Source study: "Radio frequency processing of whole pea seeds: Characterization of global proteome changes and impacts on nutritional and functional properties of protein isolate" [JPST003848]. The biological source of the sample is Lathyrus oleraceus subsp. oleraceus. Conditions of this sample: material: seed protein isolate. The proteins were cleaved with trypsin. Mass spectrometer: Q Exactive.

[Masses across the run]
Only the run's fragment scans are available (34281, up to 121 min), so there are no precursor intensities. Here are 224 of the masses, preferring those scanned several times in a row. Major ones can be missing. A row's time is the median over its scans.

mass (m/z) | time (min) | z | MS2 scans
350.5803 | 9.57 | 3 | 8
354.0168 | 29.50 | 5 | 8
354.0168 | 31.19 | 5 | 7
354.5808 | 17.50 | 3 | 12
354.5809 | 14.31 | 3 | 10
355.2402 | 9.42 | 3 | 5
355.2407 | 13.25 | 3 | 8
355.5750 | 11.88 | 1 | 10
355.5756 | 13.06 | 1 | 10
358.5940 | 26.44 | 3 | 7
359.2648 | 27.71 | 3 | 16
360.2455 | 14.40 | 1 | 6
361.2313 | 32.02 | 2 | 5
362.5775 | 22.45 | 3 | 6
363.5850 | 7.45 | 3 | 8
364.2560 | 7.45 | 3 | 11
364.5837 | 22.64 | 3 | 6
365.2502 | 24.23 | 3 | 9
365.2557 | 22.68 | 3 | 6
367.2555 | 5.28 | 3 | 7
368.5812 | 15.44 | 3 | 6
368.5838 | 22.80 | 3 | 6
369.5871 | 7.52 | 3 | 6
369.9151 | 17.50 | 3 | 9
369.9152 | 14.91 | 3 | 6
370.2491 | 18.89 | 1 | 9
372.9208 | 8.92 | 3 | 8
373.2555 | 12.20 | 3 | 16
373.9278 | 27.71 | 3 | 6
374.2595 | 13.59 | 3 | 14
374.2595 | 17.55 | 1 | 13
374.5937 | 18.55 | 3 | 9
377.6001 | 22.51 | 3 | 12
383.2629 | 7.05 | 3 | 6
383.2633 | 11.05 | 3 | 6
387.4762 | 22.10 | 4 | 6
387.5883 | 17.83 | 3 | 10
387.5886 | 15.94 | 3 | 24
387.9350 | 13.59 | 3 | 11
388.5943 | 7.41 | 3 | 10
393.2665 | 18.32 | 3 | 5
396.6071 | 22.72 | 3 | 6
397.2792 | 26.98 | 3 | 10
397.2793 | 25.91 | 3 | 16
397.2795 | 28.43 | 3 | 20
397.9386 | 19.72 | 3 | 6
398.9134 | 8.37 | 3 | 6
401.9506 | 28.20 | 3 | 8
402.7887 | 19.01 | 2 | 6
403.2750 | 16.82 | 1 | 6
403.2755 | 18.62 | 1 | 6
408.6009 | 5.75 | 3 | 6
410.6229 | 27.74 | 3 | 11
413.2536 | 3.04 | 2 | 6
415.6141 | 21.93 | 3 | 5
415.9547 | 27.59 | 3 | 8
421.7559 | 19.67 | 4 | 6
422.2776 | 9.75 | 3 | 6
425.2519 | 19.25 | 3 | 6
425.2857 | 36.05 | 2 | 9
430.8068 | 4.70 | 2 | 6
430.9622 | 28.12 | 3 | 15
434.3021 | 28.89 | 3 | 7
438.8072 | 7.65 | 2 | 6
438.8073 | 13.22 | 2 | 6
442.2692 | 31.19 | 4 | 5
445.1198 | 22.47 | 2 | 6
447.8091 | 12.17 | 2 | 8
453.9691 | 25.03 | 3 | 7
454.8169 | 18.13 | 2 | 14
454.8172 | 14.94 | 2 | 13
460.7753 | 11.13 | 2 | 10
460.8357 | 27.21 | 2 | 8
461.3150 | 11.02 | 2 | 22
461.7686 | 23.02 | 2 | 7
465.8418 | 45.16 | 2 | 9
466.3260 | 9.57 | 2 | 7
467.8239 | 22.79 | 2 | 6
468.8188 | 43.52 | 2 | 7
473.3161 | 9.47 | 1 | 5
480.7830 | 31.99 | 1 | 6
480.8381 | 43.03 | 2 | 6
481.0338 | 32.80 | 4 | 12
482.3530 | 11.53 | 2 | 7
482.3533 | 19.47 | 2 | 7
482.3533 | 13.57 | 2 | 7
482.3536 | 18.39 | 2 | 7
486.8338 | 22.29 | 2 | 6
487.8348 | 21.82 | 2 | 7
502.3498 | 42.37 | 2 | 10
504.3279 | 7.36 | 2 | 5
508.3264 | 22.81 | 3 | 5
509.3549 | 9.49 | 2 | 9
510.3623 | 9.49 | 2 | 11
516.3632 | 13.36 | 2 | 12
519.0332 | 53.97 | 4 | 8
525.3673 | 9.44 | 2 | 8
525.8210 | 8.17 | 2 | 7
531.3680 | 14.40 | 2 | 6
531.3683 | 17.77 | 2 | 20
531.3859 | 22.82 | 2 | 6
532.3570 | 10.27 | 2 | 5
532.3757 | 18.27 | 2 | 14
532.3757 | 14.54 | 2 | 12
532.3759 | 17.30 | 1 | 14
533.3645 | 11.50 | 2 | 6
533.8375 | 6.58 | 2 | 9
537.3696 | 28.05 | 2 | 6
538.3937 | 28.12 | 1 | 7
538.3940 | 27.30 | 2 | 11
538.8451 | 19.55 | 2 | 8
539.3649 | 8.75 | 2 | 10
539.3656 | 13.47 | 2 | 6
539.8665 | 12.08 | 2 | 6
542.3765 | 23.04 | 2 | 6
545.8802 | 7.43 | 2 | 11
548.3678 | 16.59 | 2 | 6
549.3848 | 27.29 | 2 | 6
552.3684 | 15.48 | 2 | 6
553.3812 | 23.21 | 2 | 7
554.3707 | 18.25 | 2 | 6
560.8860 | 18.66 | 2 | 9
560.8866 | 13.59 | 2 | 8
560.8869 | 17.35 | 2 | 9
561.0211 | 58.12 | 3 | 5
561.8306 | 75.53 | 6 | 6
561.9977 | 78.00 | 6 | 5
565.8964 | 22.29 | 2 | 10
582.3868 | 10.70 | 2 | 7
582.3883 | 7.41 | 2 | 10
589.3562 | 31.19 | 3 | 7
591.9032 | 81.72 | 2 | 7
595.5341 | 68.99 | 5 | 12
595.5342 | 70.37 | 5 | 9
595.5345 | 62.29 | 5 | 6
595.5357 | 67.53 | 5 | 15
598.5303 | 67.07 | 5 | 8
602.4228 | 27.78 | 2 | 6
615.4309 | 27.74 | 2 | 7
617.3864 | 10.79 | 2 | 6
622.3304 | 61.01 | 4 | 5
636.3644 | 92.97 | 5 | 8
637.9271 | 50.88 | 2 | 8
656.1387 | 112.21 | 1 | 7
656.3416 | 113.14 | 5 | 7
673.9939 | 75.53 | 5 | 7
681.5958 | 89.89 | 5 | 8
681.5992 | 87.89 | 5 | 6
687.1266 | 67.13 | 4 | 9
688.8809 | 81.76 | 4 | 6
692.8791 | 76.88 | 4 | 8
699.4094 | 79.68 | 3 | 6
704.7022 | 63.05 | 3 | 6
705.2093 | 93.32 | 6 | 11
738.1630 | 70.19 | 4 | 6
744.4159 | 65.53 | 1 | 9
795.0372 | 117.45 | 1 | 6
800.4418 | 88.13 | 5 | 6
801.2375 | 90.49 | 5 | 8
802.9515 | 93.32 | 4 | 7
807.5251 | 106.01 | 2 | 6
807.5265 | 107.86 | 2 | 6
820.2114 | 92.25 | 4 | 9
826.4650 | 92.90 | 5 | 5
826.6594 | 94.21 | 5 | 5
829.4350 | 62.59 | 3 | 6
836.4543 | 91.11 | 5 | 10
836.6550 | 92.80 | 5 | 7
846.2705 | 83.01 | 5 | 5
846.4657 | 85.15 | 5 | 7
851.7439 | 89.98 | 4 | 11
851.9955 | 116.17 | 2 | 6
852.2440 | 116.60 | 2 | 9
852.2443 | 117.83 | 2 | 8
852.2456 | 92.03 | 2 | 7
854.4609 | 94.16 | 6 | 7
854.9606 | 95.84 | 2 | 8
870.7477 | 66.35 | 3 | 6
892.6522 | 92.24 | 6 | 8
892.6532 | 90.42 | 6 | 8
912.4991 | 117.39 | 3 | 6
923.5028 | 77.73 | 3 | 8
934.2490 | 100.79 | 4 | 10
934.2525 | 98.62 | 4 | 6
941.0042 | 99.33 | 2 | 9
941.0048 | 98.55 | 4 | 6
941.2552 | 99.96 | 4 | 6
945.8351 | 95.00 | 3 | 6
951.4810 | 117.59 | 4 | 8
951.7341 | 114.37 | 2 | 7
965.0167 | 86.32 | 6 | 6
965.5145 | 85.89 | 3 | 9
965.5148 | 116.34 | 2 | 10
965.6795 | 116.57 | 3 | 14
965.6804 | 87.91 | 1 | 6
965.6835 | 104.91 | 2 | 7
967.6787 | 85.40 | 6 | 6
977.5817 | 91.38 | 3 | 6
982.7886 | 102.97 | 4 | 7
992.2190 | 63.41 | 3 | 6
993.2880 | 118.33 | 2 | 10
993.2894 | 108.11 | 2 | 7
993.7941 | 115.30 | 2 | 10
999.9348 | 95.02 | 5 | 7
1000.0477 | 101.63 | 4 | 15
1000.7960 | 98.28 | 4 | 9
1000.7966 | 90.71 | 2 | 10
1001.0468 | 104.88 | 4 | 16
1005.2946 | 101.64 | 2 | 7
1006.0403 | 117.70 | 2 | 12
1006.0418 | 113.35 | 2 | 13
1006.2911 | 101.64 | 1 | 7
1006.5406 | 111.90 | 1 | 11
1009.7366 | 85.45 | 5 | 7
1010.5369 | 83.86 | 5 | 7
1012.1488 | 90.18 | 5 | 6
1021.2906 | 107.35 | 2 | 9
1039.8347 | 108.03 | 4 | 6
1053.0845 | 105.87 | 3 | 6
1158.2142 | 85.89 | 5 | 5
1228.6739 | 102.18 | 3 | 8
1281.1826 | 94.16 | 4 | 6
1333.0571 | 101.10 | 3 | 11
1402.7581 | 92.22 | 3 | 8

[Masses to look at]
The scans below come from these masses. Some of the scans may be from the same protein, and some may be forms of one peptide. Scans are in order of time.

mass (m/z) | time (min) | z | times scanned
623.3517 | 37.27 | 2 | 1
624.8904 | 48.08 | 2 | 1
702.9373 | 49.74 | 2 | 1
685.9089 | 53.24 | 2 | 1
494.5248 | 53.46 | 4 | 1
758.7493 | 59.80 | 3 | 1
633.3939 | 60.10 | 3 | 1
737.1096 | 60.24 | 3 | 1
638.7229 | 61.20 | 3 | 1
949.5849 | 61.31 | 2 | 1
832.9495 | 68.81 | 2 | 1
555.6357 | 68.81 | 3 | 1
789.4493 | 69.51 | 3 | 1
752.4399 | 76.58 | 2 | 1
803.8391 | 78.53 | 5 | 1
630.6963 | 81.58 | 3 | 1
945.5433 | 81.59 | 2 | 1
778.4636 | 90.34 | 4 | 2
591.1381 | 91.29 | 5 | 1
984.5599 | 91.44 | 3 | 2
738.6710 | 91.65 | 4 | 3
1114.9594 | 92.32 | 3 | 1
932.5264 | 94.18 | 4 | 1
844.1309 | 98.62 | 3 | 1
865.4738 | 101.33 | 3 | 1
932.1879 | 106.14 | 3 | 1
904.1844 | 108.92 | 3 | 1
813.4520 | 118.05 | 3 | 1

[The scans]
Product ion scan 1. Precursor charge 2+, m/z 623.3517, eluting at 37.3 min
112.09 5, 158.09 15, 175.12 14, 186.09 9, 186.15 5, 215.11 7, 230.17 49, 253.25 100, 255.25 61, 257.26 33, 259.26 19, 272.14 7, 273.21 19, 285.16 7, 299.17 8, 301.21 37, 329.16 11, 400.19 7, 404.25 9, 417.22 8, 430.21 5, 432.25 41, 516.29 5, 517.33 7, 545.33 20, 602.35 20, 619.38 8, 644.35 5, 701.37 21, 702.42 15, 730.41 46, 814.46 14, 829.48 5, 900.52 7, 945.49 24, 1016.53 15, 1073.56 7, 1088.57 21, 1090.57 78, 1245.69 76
Proposed peptides:
#1 (tmt)-AMIGQVAGGGR | 99%
Protein: 60S ribosomal protein L8-3 (KIW84_033644, A0A9D4XWB9)
Ion assignments:
112.09 imm. R-NH3
158.09 y1-NH3
175.12 y1
186.09 int. GQ
215.11 y2-NH3
230.17 whole tag
272.14 y3-NH3
273.21 a1
285.16 int. GQV
299.17 int. IGQ
301.21 b1
329.16 y4-NH3
400.19 y5-NH3
404.25 a2
417.22 y5
430.21 int. MIGQ
432.25 b2
516.29 y6
517.33 a3
545.33 b3
602.35 b4
644.35 y7
701.37 y8
702.42 a5
730.41 b5
814.46 y9
829.48 b6
900.52 b7
945.49 y10
1245.69 p

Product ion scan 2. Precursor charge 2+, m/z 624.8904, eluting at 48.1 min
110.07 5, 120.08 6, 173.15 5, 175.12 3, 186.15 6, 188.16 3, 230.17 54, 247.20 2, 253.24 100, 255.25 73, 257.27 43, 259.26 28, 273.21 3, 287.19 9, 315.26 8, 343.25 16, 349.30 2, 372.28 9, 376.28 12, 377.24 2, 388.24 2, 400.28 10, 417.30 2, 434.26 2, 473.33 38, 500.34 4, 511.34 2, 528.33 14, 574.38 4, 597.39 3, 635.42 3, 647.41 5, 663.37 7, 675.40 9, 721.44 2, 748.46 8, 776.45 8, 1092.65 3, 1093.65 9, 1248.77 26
Proposed peptides:
#1 (tmt)-GLQFTPK(tmt) | 99%
Protein: DNA damage-binding protein 1 (KIW84_066389, A0A9D5AB44)
Ion assignments:
120.08 imm. F
230.17 whole tag
287.19 b1
372.28 a2
376.28 y1
400.28 b2
473.33 y2
500.34 a3
528.33 b3
574.38 y3
647.41 a4
675.40 b4
721.44 y4
748.46 a5
776.45 b5
1248.77 p

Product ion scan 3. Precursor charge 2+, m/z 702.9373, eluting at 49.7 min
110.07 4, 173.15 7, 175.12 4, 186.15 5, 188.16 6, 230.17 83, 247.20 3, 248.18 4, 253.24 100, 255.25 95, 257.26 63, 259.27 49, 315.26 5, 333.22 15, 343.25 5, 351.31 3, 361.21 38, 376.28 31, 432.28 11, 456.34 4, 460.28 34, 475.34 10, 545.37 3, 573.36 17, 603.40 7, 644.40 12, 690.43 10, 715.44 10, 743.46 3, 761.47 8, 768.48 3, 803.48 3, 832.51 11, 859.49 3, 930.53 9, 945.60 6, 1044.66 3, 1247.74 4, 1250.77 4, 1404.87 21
Proposed peptides:
#1 (tmt)-MVIAASGAVK(tmt) | 99%
Protein: mitochondrial processing peptidase (KIW84_034697, A0A9D4Y4M4)
Ion assignments:
230.17 whole tag
333.22 a1
361.21 b1
376.28 y1
432.28 a2
460.28 b2
475.34 y2
545.37 a3
573.36 b3
603.40 y4
644.40 b4
690.43 y5
715.44 b5
743.46 y6-H2O
761.47 y6
832.51 y7
859.49 b7
930.53 b8
945.60 y8
1044.66 y9
1404.87 p

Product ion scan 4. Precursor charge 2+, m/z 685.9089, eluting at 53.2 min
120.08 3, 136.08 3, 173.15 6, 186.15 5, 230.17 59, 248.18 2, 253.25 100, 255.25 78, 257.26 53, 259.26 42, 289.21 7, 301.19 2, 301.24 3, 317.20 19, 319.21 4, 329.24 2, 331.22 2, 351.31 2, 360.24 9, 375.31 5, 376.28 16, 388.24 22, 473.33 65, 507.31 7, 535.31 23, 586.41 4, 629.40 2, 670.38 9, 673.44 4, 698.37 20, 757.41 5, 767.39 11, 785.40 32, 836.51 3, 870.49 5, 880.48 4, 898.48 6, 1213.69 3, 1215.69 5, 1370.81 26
Proposed peptides:
#1 (tmt)-SAFYSLPK(tmt) | 99%
Protein: NTF2-like domain-containing protein (KIW84_064664, A0A9D4WEY6)
Ion assignments:
120.08 imm. F
136.08 imm. Y
230.17 whole tag
289.21 a1
317.20 b1
360.24 a2
376.28 y1
388.24 b2
473.33 y2
507.31 a3
535.31 b3
586.41 y3
670.38 a4
673.44 y4
698.37 b4
757.41 a5
767.39 b5-H2O
785.40 b5
836.51 y5
870.49 a6
880.48 b6-H2O
898.48 b6
1370.81 p

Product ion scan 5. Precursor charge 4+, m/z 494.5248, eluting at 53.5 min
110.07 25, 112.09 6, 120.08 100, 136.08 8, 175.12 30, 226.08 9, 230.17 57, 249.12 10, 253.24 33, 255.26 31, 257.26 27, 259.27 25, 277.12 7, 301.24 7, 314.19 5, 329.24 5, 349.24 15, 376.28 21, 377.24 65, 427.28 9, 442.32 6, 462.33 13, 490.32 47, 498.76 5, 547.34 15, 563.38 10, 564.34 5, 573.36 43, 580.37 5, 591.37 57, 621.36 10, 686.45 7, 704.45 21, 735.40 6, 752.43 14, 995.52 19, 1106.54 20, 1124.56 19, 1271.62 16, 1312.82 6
Proposed peptides:
#1 (tmt)-FLTLFENENGHIRR | 99%
Protein: Convicilin (CVCA, P13915)
Ion assignments:
110.07 imm. H
112.09 imm. R-NH3
120.08 imm. F
175.12 y1
230.17 whole tag
249.12 int. FE-CO
277.12 int. FE
314.19 y2-NH3
349.24 a1
377.24 b1
427.28 y3-NH3
462.33 a2
490.32 b2
563.38 a3
564.34 y4-NH3
573.36 b3-H2O
591.37 b3
621.36 y5-NH3
686.45 b4-H2O
704.45 b4
735.40 y6-NH3
752.43 y6
995.52 y8
1106.54 y9-H2O
1124.56 y9
1271.62 y10

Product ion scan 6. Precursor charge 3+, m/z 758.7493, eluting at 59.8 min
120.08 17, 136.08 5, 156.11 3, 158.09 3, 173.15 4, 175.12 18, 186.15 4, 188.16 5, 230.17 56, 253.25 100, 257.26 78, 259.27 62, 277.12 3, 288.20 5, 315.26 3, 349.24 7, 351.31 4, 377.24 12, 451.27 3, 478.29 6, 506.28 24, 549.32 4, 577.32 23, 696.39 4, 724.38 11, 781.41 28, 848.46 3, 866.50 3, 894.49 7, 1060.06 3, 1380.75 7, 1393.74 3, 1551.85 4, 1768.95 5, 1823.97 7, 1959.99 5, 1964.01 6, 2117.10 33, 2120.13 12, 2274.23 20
Proposed peptides:
#1 (tmt)-FEAFGLSENK(tmt)NQYLR | 99%
Protein: Convicilin (CVCA, P13915)
Ion assignments:
120.08 imm. F
136.08 imm. Y
158.09 y1-NH3
175.12 y1
230.17 whole tag
288.20 y2
349.24 a1
377.24 b1
451.27 y3
478.29 a2
506.28 b2
549.32 a3
577.32 b3
696.39 a4
724.38 b4
781.41 b5
848.46 b11^2+
866.50 a6
894.49 b6
1380.75 y9
1768.95 y13
1823.97 b12
2274.23 p

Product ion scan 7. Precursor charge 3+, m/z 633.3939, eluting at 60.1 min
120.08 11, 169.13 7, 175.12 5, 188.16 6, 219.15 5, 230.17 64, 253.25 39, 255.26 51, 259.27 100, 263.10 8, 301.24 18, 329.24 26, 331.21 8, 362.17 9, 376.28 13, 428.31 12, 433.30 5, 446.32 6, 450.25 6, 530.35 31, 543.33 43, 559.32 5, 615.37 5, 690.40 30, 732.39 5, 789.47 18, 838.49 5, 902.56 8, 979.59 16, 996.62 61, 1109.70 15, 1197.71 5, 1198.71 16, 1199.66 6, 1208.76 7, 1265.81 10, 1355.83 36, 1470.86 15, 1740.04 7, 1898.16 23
Proposed peptides:
#1 (tmt)-VVDFVIPVNRPGK(tmt) | 99%
Protein: Convicilin (CVCA, P13915)
Ion assignments:
120.08 imm. F
230.17 whole tag
263.10 int. DF
301.24 a1
329.24 b1
362.17 int. VDF
376.28 y1
428.31 b2
433.30 y2
530.35 y3
543.33 b3
690.40 b4
789.47 b5
902.56 b6
979.59 y7-NH3
996.62 y7
1109.70 y8
1208.76 y9
1355.83 y10
1470.86 y11
1898.16 p

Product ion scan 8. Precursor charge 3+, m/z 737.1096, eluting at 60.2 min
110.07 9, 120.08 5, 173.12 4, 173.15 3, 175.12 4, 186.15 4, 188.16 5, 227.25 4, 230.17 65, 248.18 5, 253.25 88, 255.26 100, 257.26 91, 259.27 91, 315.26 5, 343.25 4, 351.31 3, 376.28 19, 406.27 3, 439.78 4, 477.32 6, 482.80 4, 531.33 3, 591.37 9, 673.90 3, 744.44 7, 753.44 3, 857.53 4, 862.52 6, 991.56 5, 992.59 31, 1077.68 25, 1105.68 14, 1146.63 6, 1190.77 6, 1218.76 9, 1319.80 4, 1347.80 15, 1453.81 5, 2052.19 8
Proposed peptides:
#1 (tmt)-GFSK(tmt)NILEASLNTK(tmt) | 99%
Protein: Convicilin (CVCA, P13915)
Ion assignments:
120.08 imm. F
230.17 whole tag
376.28 y1
406.27 a2
439.78 b4^2+
477.32 y2
591.37 y3
753.44 b10^2+
862.52 y6
991.56 y7
992.59 b5
1077.68 a6
1105.68 b6
1190.77 a7
1218.76 b7
1347.80 b8

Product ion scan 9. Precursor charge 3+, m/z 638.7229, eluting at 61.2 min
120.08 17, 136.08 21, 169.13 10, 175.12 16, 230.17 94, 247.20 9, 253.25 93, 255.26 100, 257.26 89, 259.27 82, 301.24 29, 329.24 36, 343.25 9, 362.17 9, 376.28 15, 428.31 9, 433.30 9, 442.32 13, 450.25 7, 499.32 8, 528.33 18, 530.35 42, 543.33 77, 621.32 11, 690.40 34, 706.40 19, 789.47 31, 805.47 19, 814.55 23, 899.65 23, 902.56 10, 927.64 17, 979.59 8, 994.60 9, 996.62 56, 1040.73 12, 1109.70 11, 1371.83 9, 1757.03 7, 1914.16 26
Proposed peptides: no confident match

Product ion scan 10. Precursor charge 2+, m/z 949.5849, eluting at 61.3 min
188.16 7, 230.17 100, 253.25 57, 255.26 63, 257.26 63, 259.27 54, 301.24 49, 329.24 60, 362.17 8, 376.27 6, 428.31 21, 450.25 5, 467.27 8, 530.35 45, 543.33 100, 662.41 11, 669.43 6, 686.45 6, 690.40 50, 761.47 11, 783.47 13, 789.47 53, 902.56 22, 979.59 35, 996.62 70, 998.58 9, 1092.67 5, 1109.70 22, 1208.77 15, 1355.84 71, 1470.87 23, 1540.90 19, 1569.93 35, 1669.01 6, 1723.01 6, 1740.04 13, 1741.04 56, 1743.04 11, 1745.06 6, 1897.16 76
Same neutral mass as scan 7, in a different charge state. The peaks in common include scan 7's b6, y1, y3, y7, y8, y9, y10 and y11.
Proposed peptides:
#1 (tmt)-VVDFVIPVNRPGK(tmt) | 99%
Protein: Convicilin (CVCA, P13915)
Ion assignments:
230.17 whole tag
301.24 a1
329.24 b1
362.17 int. VDF
376.27 y1
428.31 b2
467.27 int. PVNR
530.35 y3
543.33 b3
662.41 a4
669.43 y4-NH3
686.45 y4
690.40 b4
761.47 a5
783.47 y5-NH3
789.47 b5
902.56 b6
979.59 y7-NH3
996.62 y7
1092.67 y8-NH3
1109.70 y8
1208.77 y9
1355.84 y10
1470.87 y11
1569.93 y12

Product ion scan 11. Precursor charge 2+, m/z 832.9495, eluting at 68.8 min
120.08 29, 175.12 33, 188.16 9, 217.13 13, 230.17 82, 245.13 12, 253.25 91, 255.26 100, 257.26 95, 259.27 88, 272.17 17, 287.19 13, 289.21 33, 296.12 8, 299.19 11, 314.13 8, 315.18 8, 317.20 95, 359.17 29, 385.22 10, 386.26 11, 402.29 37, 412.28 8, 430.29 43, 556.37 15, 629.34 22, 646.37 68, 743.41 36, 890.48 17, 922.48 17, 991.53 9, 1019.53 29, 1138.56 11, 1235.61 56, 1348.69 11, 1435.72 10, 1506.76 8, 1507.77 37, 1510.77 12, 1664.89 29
Proposed peptides:
#1 (tmt)-SLPSEFEPFNLR | 99%
Protein: Convicilin (CVCA, P13915)
Ion assignments:
120.08 imm. F
175.12 y1
217.13 int. PF-CO
230.17 whole tag
245.13 int. PF
289.21 a1
296.12 int. PSE-H2O
314.13 int. PSE
317.20 b1
359.17 int. PFN
385.22 y3-NH3
402.29 a2
412.28 b2-H2O
430.29 b2
629.34 y5-NH3
646.37 y5
743.41 b5
890.48 b6
922.48 y7
991.53 a7
1019.53 b7
1138.56 y9
1235.61 y10
1348.69 y11
1664.89 p

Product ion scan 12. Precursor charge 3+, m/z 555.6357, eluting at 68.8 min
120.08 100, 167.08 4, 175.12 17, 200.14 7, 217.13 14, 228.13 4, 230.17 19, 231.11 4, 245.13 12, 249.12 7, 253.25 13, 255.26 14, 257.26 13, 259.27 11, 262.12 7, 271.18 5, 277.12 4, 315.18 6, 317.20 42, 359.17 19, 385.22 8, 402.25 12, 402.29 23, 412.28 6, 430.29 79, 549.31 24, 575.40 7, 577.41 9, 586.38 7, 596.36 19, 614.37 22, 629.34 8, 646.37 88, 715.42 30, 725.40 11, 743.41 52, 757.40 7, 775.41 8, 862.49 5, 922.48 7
The same neutral mass as scan 11, at another charge and at about the same time. The peaks in common include that scan's b1, b2, b5, y1, y5 and y7.
Proposed peptides:
#1 (tmt)-SLPSEFEPFNLR | 99%
Protein: Convicilin (CVCA, P13915)
Ion assignments:
120.08 imm. F
175.12 y1
200.14 int. NL-CO
217.13 int. PF-CO
228.13 int. NL
230.17 whole tag
245.13 int. PF
249.12 int. EF-CO
262.12 int. FN
271.18 y2-NH3
277.12 int. EF
315.18 y5-NH3^2+
317.20 b1
359.17 int. PFN
385.22 y3-NH3
402.25 y3
402.29 a2
412.28 b2-H2O
430.29 b2
549.31 y4
586.38 a4
596.36 b4-H2O
614.37 b4
629.34 y5-NH3
646.37 y5
715.42 a5
725.40 b5-H2O
743.41 b5
757.40 y6-H2O
775.41 y6
922.48 y7

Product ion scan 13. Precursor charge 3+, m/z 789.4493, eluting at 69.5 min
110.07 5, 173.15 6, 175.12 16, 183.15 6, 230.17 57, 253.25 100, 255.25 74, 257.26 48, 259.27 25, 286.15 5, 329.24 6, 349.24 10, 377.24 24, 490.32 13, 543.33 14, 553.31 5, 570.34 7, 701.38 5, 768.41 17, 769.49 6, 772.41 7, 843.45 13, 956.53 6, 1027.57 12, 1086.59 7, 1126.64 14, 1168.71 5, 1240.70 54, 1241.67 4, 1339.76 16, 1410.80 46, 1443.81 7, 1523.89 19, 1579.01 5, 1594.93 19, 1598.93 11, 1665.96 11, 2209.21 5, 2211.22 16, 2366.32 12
Proposed peptides:
#1 (tmt)-FIYDK(tmt)DVAIAAMGPIQR | 99%
Protein: mitochondrial processing peptidase (KIW84_034697, A0A9D4Y4M4)
Ion assignments:
175.12 y1
230.17 whole tag
286.15 y2-NH3
349.24 a1
377.24 b1
490.32 b2
553.31 y5-NH3
570.34 y5
701.38 y6
768.41 b4
772.41 y7
843.45 y8
956.53 y9
1027.57 y10
1126.64 y11
1240.70 b6
1241.67 y12
1339.76 b7
1410.80 b8
1523.89 b9
1594.93 b10
1598.93 y13
1665.96 b11
2366.32 p

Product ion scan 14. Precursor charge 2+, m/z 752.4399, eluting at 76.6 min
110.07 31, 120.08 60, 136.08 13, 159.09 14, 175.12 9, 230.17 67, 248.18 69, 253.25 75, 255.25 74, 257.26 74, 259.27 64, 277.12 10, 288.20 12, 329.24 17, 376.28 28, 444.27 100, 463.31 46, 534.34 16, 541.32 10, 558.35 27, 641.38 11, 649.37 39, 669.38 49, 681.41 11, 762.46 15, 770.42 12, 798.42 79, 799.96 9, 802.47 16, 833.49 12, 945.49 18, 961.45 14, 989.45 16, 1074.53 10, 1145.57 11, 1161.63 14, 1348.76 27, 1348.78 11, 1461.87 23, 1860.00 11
Proposed peptides:
#1 (tmt)-ISMLQVVSELR | 90%
Protein: Inositol-tetrakisphosphate 1-kinase (KIW84_043569, A0A9D5AUQ3)
Ion assignments:
175.12 y1
230.17 whole tag
288.20 y2
802.47 b5
1161.63 y10

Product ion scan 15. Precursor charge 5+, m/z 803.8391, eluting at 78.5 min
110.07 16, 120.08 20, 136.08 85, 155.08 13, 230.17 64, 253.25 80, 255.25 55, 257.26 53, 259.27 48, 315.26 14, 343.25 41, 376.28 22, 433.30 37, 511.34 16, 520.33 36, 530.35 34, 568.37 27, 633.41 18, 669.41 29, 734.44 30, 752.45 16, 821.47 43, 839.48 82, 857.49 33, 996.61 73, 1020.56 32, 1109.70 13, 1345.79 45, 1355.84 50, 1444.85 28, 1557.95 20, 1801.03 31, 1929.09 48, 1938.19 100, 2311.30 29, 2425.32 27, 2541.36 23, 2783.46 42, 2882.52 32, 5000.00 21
Against scan 7, this peptide measures about 2117.00 Da heavier. The peaks in common include that scan's y1, y2, y3, y7, y8 and y10.
Proposed peptides:
#1 (tmt)-IPAGTTSYLVNQDDEEDLRVVDFVIPVNRPGK(tmt) | 99%
Protein: Convicilin (CVCA, P13915)
Ion assignments:
120.08 imm. F
136.08 imm. Y
155.08 int. PG
230.17 whole tag
315.26 a1
343.25 b1
376.28 y1
433.30 y2
511.34 b3
530.35 y3
568.37 b4
669.41 b5
752.45 b6-H2O
839.48 b7-H2O
857.49 b7
996.61 y7
1020.56 b8
1109.70 y8
1355.84 y10
1938.19 y15
2311.30 y18
2541.36 y20
2783.46 y22
2882.52 y23

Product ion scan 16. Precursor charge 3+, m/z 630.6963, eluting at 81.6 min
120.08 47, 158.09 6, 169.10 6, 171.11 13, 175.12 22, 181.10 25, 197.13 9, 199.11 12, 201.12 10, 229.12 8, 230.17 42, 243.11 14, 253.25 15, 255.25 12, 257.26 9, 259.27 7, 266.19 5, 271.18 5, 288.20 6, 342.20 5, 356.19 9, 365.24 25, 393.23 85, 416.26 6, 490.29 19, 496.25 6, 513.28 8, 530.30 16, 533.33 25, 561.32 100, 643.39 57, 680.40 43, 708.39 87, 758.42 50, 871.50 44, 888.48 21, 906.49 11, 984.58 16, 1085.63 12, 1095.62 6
Proposed peptides:
#1 (tmt)-YPAFPTILDINQIR | 99%
Protein: 3-hydroxyacyl-[acyl-carrier-protein] dehydratase (KIW84_072486, A0A9D4VLV9)
Ion assignments:
120.08 imm. F
158.09 y1-NH3
169.10 int. PA
171.11 int. PT-CO
175.12 y1
181.10 int. PT-H2O
199.11 int. PT
201.12 int. LD-CO
229.12 int. LD
230.17 whole tag
243.11 int. NQ
271.18 y2-NH3
288.20 y2
342.20 int. ILD
356.19 int. INQ
365.24 a1
393.23 b1
416.26 y3
490.29 b2
513.28 y4-NH3
530.30 y4
533.33 a3
561.32 b3
643.39 y5
680.40 a4
708.39 b4
758.42 y6
871.50 y7
888.48 b6-H2O
906.49 b6
984.58 y8
1085.63 y9

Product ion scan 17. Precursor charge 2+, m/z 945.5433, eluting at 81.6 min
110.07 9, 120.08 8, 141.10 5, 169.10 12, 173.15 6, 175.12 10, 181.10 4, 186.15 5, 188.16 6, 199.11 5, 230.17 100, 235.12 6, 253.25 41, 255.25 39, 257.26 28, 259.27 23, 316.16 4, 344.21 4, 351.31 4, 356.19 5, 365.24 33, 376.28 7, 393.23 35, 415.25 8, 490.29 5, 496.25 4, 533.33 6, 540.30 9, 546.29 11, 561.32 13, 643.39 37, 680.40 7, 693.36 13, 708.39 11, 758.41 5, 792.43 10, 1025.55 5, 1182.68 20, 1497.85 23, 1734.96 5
The same neutral mass as scan 16, in a different charge state and at about the same time. The peaks in common include scan 16's b1, b2, b3, b4, y1, y5 and y6.
Proposed peptides:
#1 (tmt)-YPAFPTILDINQIR | 99%
Protein: 3-hydroxyacyl-[acyl-carrier-protein] dehydratase (KIW84_072486, A0A9D4VLV9)
Ion assignments:
120.08 imm. F
175.12 y1
230.17 whole tag
316.16 int. PAF
356.19 int. INQ
365.24 a1
393.23 b1
490.29 b2
533.33 a3
540.30 int. PTILD
561.32 b3
643.39 y5
680.40 a4
708.39 b4
758.41 y6
1182.68 y10
1497.85 y13

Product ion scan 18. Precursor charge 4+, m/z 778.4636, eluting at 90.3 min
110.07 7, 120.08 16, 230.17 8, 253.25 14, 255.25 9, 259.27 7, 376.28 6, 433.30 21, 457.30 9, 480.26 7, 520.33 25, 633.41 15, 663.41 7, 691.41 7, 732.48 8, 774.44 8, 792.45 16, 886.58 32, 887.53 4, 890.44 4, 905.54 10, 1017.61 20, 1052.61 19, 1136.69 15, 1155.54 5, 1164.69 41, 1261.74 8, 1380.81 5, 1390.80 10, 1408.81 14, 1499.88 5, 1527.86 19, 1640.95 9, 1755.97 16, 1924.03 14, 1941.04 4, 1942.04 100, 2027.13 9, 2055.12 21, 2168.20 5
Proposed peptides:
#1 AK(tmt)PHTIFLPQHIDADLILVVLNGK(tmt) | 60%
#2 anything else | 40%
Protein: Convicilin (CVCA, P13915), if the peptide is right
Ion assignments:
110.07 imm. H
120.08 imm. F
230.17 whole tag
376.28 y1
433.30 y2
663.41 b4
1499.88 b11
2027.13 b16

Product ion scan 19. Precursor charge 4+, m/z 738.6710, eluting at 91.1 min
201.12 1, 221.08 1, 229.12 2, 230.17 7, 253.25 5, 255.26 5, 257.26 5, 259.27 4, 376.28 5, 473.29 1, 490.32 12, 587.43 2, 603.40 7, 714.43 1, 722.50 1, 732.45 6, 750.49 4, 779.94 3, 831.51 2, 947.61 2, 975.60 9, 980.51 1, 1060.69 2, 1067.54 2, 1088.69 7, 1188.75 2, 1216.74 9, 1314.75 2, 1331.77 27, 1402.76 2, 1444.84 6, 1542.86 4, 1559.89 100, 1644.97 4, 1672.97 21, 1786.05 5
Proposed peptides:
#1 [+229.1629]-K[+229.1629]YPQLQDLDILVSC[+45.9877]VEINK[+229.1629] | 90%
Protein: Convicilin (CVCA, P13915)
Ion assignments:
201.12 int. DL-CO
229.12 int. DL
230.17 whole tag
376.28 y1
473.29 y2-NH3
490.32 y2
587.43 b1
603.40 y3
714.43 y4-H2O
722.50 a2
732.45 y4
750.49 b2
831.51 y5
947.61 a4
975.60 b4
980.51 y6
1060.69 a5
1067.54 y7
1088.69 b5
1188.75 a6
1216.74 b6
1314.75 b7-NH3
1331.77 b7
1444.84 b8
1542.86 b9-NH3
1559.89 b9
1644.97 a10
1672.97 b10
1786.05 b11

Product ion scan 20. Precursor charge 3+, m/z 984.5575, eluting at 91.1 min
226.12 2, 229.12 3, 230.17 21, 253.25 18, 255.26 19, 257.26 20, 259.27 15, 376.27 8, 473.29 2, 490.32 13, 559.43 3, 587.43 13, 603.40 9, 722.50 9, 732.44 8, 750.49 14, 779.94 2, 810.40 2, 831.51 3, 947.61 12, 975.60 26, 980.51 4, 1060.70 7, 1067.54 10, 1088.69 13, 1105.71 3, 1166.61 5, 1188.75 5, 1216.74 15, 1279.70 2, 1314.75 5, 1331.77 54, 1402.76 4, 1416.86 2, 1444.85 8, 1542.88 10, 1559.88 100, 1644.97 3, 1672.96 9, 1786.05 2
The same neutral mass as scan 19, in a different charge state and at about the same time. Recurring here: that scan's b11, y1, y2, y3, y4, y5, y6 and y7.
Proposed peptides:
#1 [+229.1629]-K[+229.1629]YPQLQDLDILVSC[+45.9877]VEINK[+229.1629] | 90%
Protein: Convicilin (CVCA, P13915)
Ion assignments:
226.12 int. PQ
229.12 int. DL
230.17 whole tag
376.27 y1
473.29 y2-NH3
490.32 y2
559.43 a1
587.43 b1
603.40 y3
722.50 a2
732.44 y4
750.49 b2
831.51 y5
947.61 a4
975.60 b4
980.51 y6
1067.54 y7
1088.69 b5
1166.61 y8
1188.75 a6
1216.74 b6
1279.70 y9
1314.75 b7-NH3
1331.77 b7
1416.86 a8
1444.85 b8
1559.88 b9
1644.97 a10
1672.96 b10
1786.05 b11

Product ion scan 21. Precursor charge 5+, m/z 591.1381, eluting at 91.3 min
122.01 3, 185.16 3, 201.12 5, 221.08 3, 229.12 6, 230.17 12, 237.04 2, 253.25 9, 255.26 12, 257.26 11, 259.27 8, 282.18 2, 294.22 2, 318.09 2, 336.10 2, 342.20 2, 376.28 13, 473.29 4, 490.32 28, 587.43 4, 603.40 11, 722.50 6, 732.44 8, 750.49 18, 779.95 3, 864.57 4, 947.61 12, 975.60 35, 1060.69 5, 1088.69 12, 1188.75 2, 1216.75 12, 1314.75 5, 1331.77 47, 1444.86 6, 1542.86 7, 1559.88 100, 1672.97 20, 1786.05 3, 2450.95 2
Same neutral mass as scan 19, in a different charge state and at about the same time. The peaks in common include that scan's b8, b9, b10, b11, y1, y2, y3 and y4.
Proposed peptides:
#1 [+229.1629]-K[+229.1629]YPQLQDLDILVSC[+45.9877]VEINK[+229.1629] | 90%
Protein: Convicilin (CVCA, P13915)
Ion assignments:
201.12 int. DL-CO
229.12 int. DL
230.17 whole tag
237.04 int. SC[+45.9877]
294.22 b1^2+
318.09 int. VSC[+45.9877]-H2O
336.10 int. VSC[+45.9877]
342.20 int. LDI
376.28 y1
473.29 y2-NH3
490.32 y2
587.43 b1
603.40 y3
722.50 a2
732.44 y4
750.49 b2
947.61 a4
975.60 b4
1060.69 a5
1088.69 b5
1188.75 a6
1216.75 b6
1314.75 b7-NH3
1331.77 b7
1444.86 b8
1542.86 b9-NH3
1559.88 b9
1672.97 b10
1786.05 b11

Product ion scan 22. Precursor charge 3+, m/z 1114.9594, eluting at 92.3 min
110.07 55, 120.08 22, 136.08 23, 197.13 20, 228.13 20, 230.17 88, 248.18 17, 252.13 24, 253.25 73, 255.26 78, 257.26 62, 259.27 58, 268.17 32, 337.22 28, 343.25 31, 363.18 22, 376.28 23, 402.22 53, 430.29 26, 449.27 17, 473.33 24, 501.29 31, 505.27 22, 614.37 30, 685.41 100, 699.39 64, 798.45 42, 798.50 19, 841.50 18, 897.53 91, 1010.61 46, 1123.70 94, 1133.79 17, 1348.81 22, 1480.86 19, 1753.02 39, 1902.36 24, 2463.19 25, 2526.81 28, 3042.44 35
Proposed peptides:
#1 (tmt)-LSPGDVVIIPAGHPVAISASSNLNLLGFGINA | 90%
Protein: Convicilin (CVCA, P13915)
Ion assignments:
110.07 imm. H
120.08 imm. F
230.17 whole tag
268.17 int. PVA
343.25 b1
363.18 int. PAGH
430.29 b2
699.39 b5
798.45 b6
841.50 b15^2+
897.53 b7
1010.61 b8
1123.70 b9
1348.81 b12
1753.02 b16

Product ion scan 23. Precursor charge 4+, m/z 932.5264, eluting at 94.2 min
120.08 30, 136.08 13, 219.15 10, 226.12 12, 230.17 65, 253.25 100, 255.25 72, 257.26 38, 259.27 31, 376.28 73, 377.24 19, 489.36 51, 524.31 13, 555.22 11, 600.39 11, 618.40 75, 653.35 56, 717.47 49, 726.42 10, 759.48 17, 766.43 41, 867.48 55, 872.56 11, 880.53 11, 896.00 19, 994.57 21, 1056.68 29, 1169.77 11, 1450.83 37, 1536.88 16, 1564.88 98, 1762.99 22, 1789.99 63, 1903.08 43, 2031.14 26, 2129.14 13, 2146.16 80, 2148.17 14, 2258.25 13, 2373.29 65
Proposed peptides:
#1 (tmt)-FFEITPEK(tmt)NPQLQDLDIFVNYVEIK(tmt) | 75%
#2 anything else | 25%
Ion assignments:
120.08 imm. F
136.08 imm. Y
226.12 int. PQ
230.17 whole tag
376.28 y1
377.24 b1
489.36 y2
524.31 b2
600.39 y3-H2O
618.40 y3
653.35 b3
717.47 y4
766.43 b4
867.48 b5
880.53 y5
994.57 y6
1450.83 b8
1536.88 a9
1564.88 b9
1789.99 b11
1903.08 b12
2031.14 b13
2129.14 b14-NH3
2146.16 b14

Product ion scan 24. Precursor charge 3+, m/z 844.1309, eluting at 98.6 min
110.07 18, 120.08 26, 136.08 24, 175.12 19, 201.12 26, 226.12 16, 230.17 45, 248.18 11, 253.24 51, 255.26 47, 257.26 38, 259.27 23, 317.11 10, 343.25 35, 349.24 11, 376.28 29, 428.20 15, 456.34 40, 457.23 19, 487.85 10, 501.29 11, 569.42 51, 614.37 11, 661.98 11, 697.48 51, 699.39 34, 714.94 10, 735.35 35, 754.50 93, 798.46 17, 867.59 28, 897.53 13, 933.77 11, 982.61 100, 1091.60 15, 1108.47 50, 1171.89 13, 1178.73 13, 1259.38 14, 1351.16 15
Proposed peptides:
#1 (tmt)-LLLQGLDITILGSNDFYSYR | 99%
Protein: phosphomevalonate kinase (KIW84_052406, A0A9D4WS06)
Ion assignments:
120.08 imm. F
136.08 imm. Y
175.12 y1
230.17 whole tag
317.11 int. SND
343.25 b1
456.34 b2
569.42 b3
697.48 b4
735.35 y5
754.50 b5
867.59 b6
982.61 b7
1108.47 y9
1178.73 b9-H2O

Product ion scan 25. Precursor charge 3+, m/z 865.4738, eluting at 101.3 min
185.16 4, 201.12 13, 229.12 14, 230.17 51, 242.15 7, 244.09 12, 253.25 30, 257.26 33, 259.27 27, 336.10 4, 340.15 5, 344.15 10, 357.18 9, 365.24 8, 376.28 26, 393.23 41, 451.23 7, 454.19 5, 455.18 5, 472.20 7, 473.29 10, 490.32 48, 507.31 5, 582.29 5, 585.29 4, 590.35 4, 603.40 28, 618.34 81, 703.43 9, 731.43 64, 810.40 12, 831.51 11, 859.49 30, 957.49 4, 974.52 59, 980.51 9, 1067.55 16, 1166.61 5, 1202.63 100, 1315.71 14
Relative to scan 20, the neutral mass is about 357.25 Da lighter. Shared peaks include scan 20's y1, y2, y3, y5, y6, y7 and y8. Shifted by that mass: that scan's b2 to 393.23 (b1 here), b4 to 618.34 (b3 here), b5 to 731.43 (b4 here), b6 to 859.49 (b5 here), b7 to 974.52 (b6 here).
Proposed peptides:
#1 [+229.1629]-YPQLQDLDILVSC[+45.9877]VEINK[+229.1629] | 90%
Protein: Convicilin (CVCA, P13915)
Ion assignments:
201.12 int. DL-CO
229.12 int. DL
230.17 whole tag
242.15 int. QL
244.09 int. QD
336.10 int. VSC[+45.9877]
344.15 int. DLD
357.18 int. LQD
365.24 a1
376.28 y1
393.23 b1
472.20 int. QDLD
473.29 y2-NH3
490.32 y2
582.29 int. PQLQD
590.35 a3
603.40 y3
618.34 b3
703.43 a4
731.43 b4
831.51 y5
859.49 b5
957.49 b6-NH3
974.52 b6
980.51 y6
1067.55 y7
1166.61 y8
1202.63 b8
1315.71 b9

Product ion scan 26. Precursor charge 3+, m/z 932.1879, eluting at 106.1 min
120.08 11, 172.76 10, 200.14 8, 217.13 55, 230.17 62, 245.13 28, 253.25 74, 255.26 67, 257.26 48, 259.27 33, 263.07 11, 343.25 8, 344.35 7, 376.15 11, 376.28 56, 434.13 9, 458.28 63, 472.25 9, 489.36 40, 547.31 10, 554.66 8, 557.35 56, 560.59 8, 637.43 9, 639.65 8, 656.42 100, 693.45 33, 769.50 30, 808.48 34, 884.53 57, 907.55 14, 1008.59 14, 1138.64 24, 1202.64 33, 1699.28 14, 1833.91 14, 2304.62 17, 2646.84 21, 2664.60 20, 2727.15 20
Proposed peptides:
#1 (tmt)-LDVVIDM(ox)GNPFLNLTVDGFLK(tmt) | 99%
Protein: Outer envelope pore protein 16, chloroplastic (OEP16, Q41050)
Ion assignments:
120.08 imm. F
217.13 int. PF-CO
230.17 whole tag
245.13 int. PF
263.07 int. DM(ox)
343.25 b1
376.15 int. IDM(ox)
376.28 y1
434.13 int. DM(ox)GN
458.28 b2
472.25 int. NPFL
489.36 y2
557.35 b3
656.42 b4
693.45 y4
769.50 b5
808.48 y5
884.53 b6
907.55 y6
1008.59 y7
1138.64 b9-CH4SO
1202.64 b9

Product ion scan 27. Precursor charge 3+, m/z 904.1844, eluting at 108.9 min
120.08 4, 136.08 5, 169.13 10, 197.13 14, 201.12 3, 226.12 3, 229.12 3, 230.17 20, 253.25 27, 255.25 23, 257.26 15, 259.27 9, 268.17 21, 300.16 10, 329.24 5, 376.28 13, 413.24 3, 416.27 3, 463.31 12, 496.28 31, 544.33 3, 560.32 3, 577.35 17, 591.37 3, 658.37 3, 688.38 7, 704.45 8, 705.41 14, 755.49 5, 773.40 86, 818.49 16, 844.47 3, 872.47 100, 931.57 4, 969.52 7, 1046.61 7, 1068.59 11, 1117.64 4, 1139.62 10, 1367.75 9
Proposed peptides:
#1 (tmt)-VSQNDVPVALDILADILQNSK(tmt) | 99%
Protein: mitochondrial processing peptidase (KIW84_034697, A0A9D4Y4M4)
Ion assignments:
169.13 int. VP-CO
197.13 int. VP
201.12 int. LD-CO
229.12 int. LD
230.17 whole tag
268.17 int. PVA
300.16 int. ALD
329.24 b1
376.28 y1
413.24 int. ALDI
416.27 b2
463.31 y2
496.28 int. PVALD
544.33 b3
560.32 y3-NH3
577.35 y3
658.37 b4
688.38 y4-NH3
705.41 y4
773.40 b5
818.49 y5
844.47 a6
872.47 b6
931.57 y6
969.52 b7
1046.61 y7
1068.59 b8
1117.64 y8
1139.62 b9
1367.75 b11

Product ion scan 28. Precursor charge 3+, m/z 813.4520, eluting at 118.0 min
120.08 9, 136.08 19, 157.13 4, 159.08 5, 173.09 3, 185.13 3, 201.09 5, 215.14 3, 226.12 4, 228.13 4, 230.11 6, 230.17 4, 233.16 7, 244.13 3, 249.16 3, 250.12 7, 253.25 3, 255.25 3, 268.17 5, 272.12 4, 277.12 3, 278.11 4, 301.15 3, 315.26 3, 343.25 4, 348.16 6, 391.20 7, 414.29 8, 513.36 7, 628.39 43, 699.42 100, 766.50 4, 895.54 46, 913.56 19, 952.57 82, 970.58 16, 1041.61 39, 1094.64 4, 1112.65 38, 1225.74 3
Proposed peptides:
#1 (tmt)-IAVDAITGAAIATAAEFINYLT | 90%
Protein: Outer envelope pore protein 16, chloroplastic (OEP16, Q41050)
Ion assignments:
120.08 imm. F
136.08 imm. Y
157.13 int. AI-CO
159.08 int. TG
173.09 int. AT
185.13 int. AI
201.09 int. AE
215.14 y2-H2O
226.12 int. ATA-H2O
228.13 int. IN
230.11 int. TGA
230.17 whole tag
244.13 int. ATA
250.12 int. NY-CO
272.12 int. AAE
277.12 int. EF
278.11 int. NY
301.15 int. TGAA
315.26 a1
343.25 b1
348.16 int. AEF
391.20 int. INY
414.29 b2
513.36 b3
628.39 b4
699.42 b5
895.54 b7-H2O
913.56 b7
952.57 b8-H2O
970.58 b8
1041.61 b9
1094.64 b10-H2O
1112.65 b10
1225.74 b11

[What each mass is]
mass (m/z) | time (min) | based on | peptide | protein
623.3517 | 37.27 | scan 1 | (tmt)-AMIGQVAGGGR | 60S ribosomal protein L8-3 (A0A9D4XWB9)
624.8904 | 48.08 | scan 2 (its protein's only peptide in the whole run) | (tmt)-GLQFTPK(tmt) | DNA damage-binding protein 1 (A0A9D5AB44) (rests on one peptide)
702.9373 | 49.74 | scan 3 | (tmt)-MVIAASGAVK(tmt) | mitochondrial processing peptidase (A0A9D4Y4M4)
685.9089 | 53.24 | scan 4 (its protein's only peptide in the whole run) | (tmt)-SAFYSLPK(tmt) | NTF2-like domain-containing protein (A0A9D4WEY6) (rests on one peptide)
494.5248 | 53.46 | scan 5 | (tmt)-FLTLFENENGHIRR | CVCA
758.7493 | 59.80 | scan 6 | (tmt)-FEAFGLSENK(tmt)NQYLR | CVCA
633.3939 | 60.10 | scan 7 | (tmt)-VVDFVIPVNRPGK(tmt) | CVCA
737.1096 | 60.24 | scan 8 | (tmt)-GFSK(tmt)NILEASLNTK(tmt) | CVCA
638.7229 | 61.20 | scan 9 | unknown | -
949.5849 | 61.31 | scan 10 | (tmt)-VVDFVIPVNRPGK(tmt) | CVCA
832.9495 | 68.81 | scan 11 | (tmt)-SLPSEFEPFNLR | CVCA
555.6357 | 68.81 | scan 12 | (tmt)-SLPSEFEPFNLR | CVCA
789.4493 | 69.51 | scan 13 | (tmt)-FIYDK(tmt)DVAIAAMGPIQR | mitochondrial processing peptidase (A0A9D4Y4M4)
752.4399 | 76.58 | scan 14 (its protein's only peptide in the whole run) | (tmt)-ISMLQVVSELR | Inositol-tetrakisphosphate 1-kinase (A0A9D5AUQ3) (rests on one peptide)
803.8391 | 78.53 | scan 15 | (tmt)-IPAGTTSYLVNQDDEEDLRVVDFVIPVNRPGK(tmt) | CVCA
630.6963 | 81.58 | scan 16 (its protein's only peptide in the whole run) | (tmt)-YPAFPTILDINQIR | 3-hydroxyacyl-[acyl-carrier-protein] dehydratase (A0A9D4VLV9) (rests on one peptide)
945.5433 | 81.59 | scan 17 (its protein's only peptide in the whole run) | (tmt)-YPAFPTILDINQIR | 3-hydroxyacyl-[acyl-carrier-protein] dehydratase (A0A9D4VLV9) (rests on one peptide)
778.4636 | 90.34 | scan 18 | AK(tmt)PHTIFLPQHIDADLILVVLNGK(tmt) (uncertain) | CVCA, if the peptide is right
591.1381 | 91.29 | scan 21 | [+229.1629]-K[+229.1629]YPQLQDLDILVSC[+45.9877]VEINK[+229.1629] | CVCA
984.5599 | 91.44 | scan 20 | [+229.1629]-K[+229.1629]YPQLQDLDILVSC[+45.9877]VEINK[+229.1629] | CVCA
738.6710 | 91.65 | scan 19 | [+229.1629]-K[+229.1629]YPQLQDLDILVSC[+45.9877]VEINK[+229.1629] | CVCA
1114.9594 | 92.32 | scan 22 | (tmt)-LSPGDVVIIPAGHPVAISASSNLNLLGFGINA | CVCA
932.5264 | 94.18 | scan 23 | (tmt)-FFEITPEK(tmt)NPQLQDLDIFVNYVEIK(tmt) (uncertain) | -
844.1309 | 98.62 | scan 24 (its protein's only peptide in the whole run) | (tmt)-LLLQGLDITILGSNDFYSYR | phosphomevalonate kinase (A0A9D4WS06) (rests on one peptide)
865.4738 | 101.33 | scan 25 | [+229.1629]-YPQLQDLDILVSC[+45.9877]VEINK[+229.1629] | CVCA
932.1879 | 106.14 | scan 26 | (tmt)-LDVVIDM(ox)GNPFLNLTVDGFLK(tmt) | OEP16
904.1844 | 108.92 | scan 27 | (tmt)-VSQNDVPVALDILADILQNSK(tmt) | mitochondrial processing peptidase (A0A9D4Y4M4)
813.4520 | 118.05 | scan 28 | (tmt)-IAVDAITGAAIATAAEFINYLT | OEP16

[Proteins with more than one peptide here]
- Scans 3, 13 and 27: 3 peptides of mitochondrial processing peptidase (KIW84_034697, A0A9D4Y4M4). These scans cover residues 186-206, 280-289 and 500-516 of its 532 residues.
- Scans 5, 6, 7, 8, 10, 11, 12, 15, 19, 20, 21, 22 and 25: 9 peptides of Convicilin (CVCA, P13915). These scans cover residues 162-175, 246-306, 362-373, 394-412 and 466-497 of its 571 residues. Scan 18 may belong here too.
- Scans 26 and 28: 2 peptides of Outer envelope pore protein 16, chloroplastic (OEP16, Q41050). These scans cover residues 15-35 and 125-146 of its 146 residues.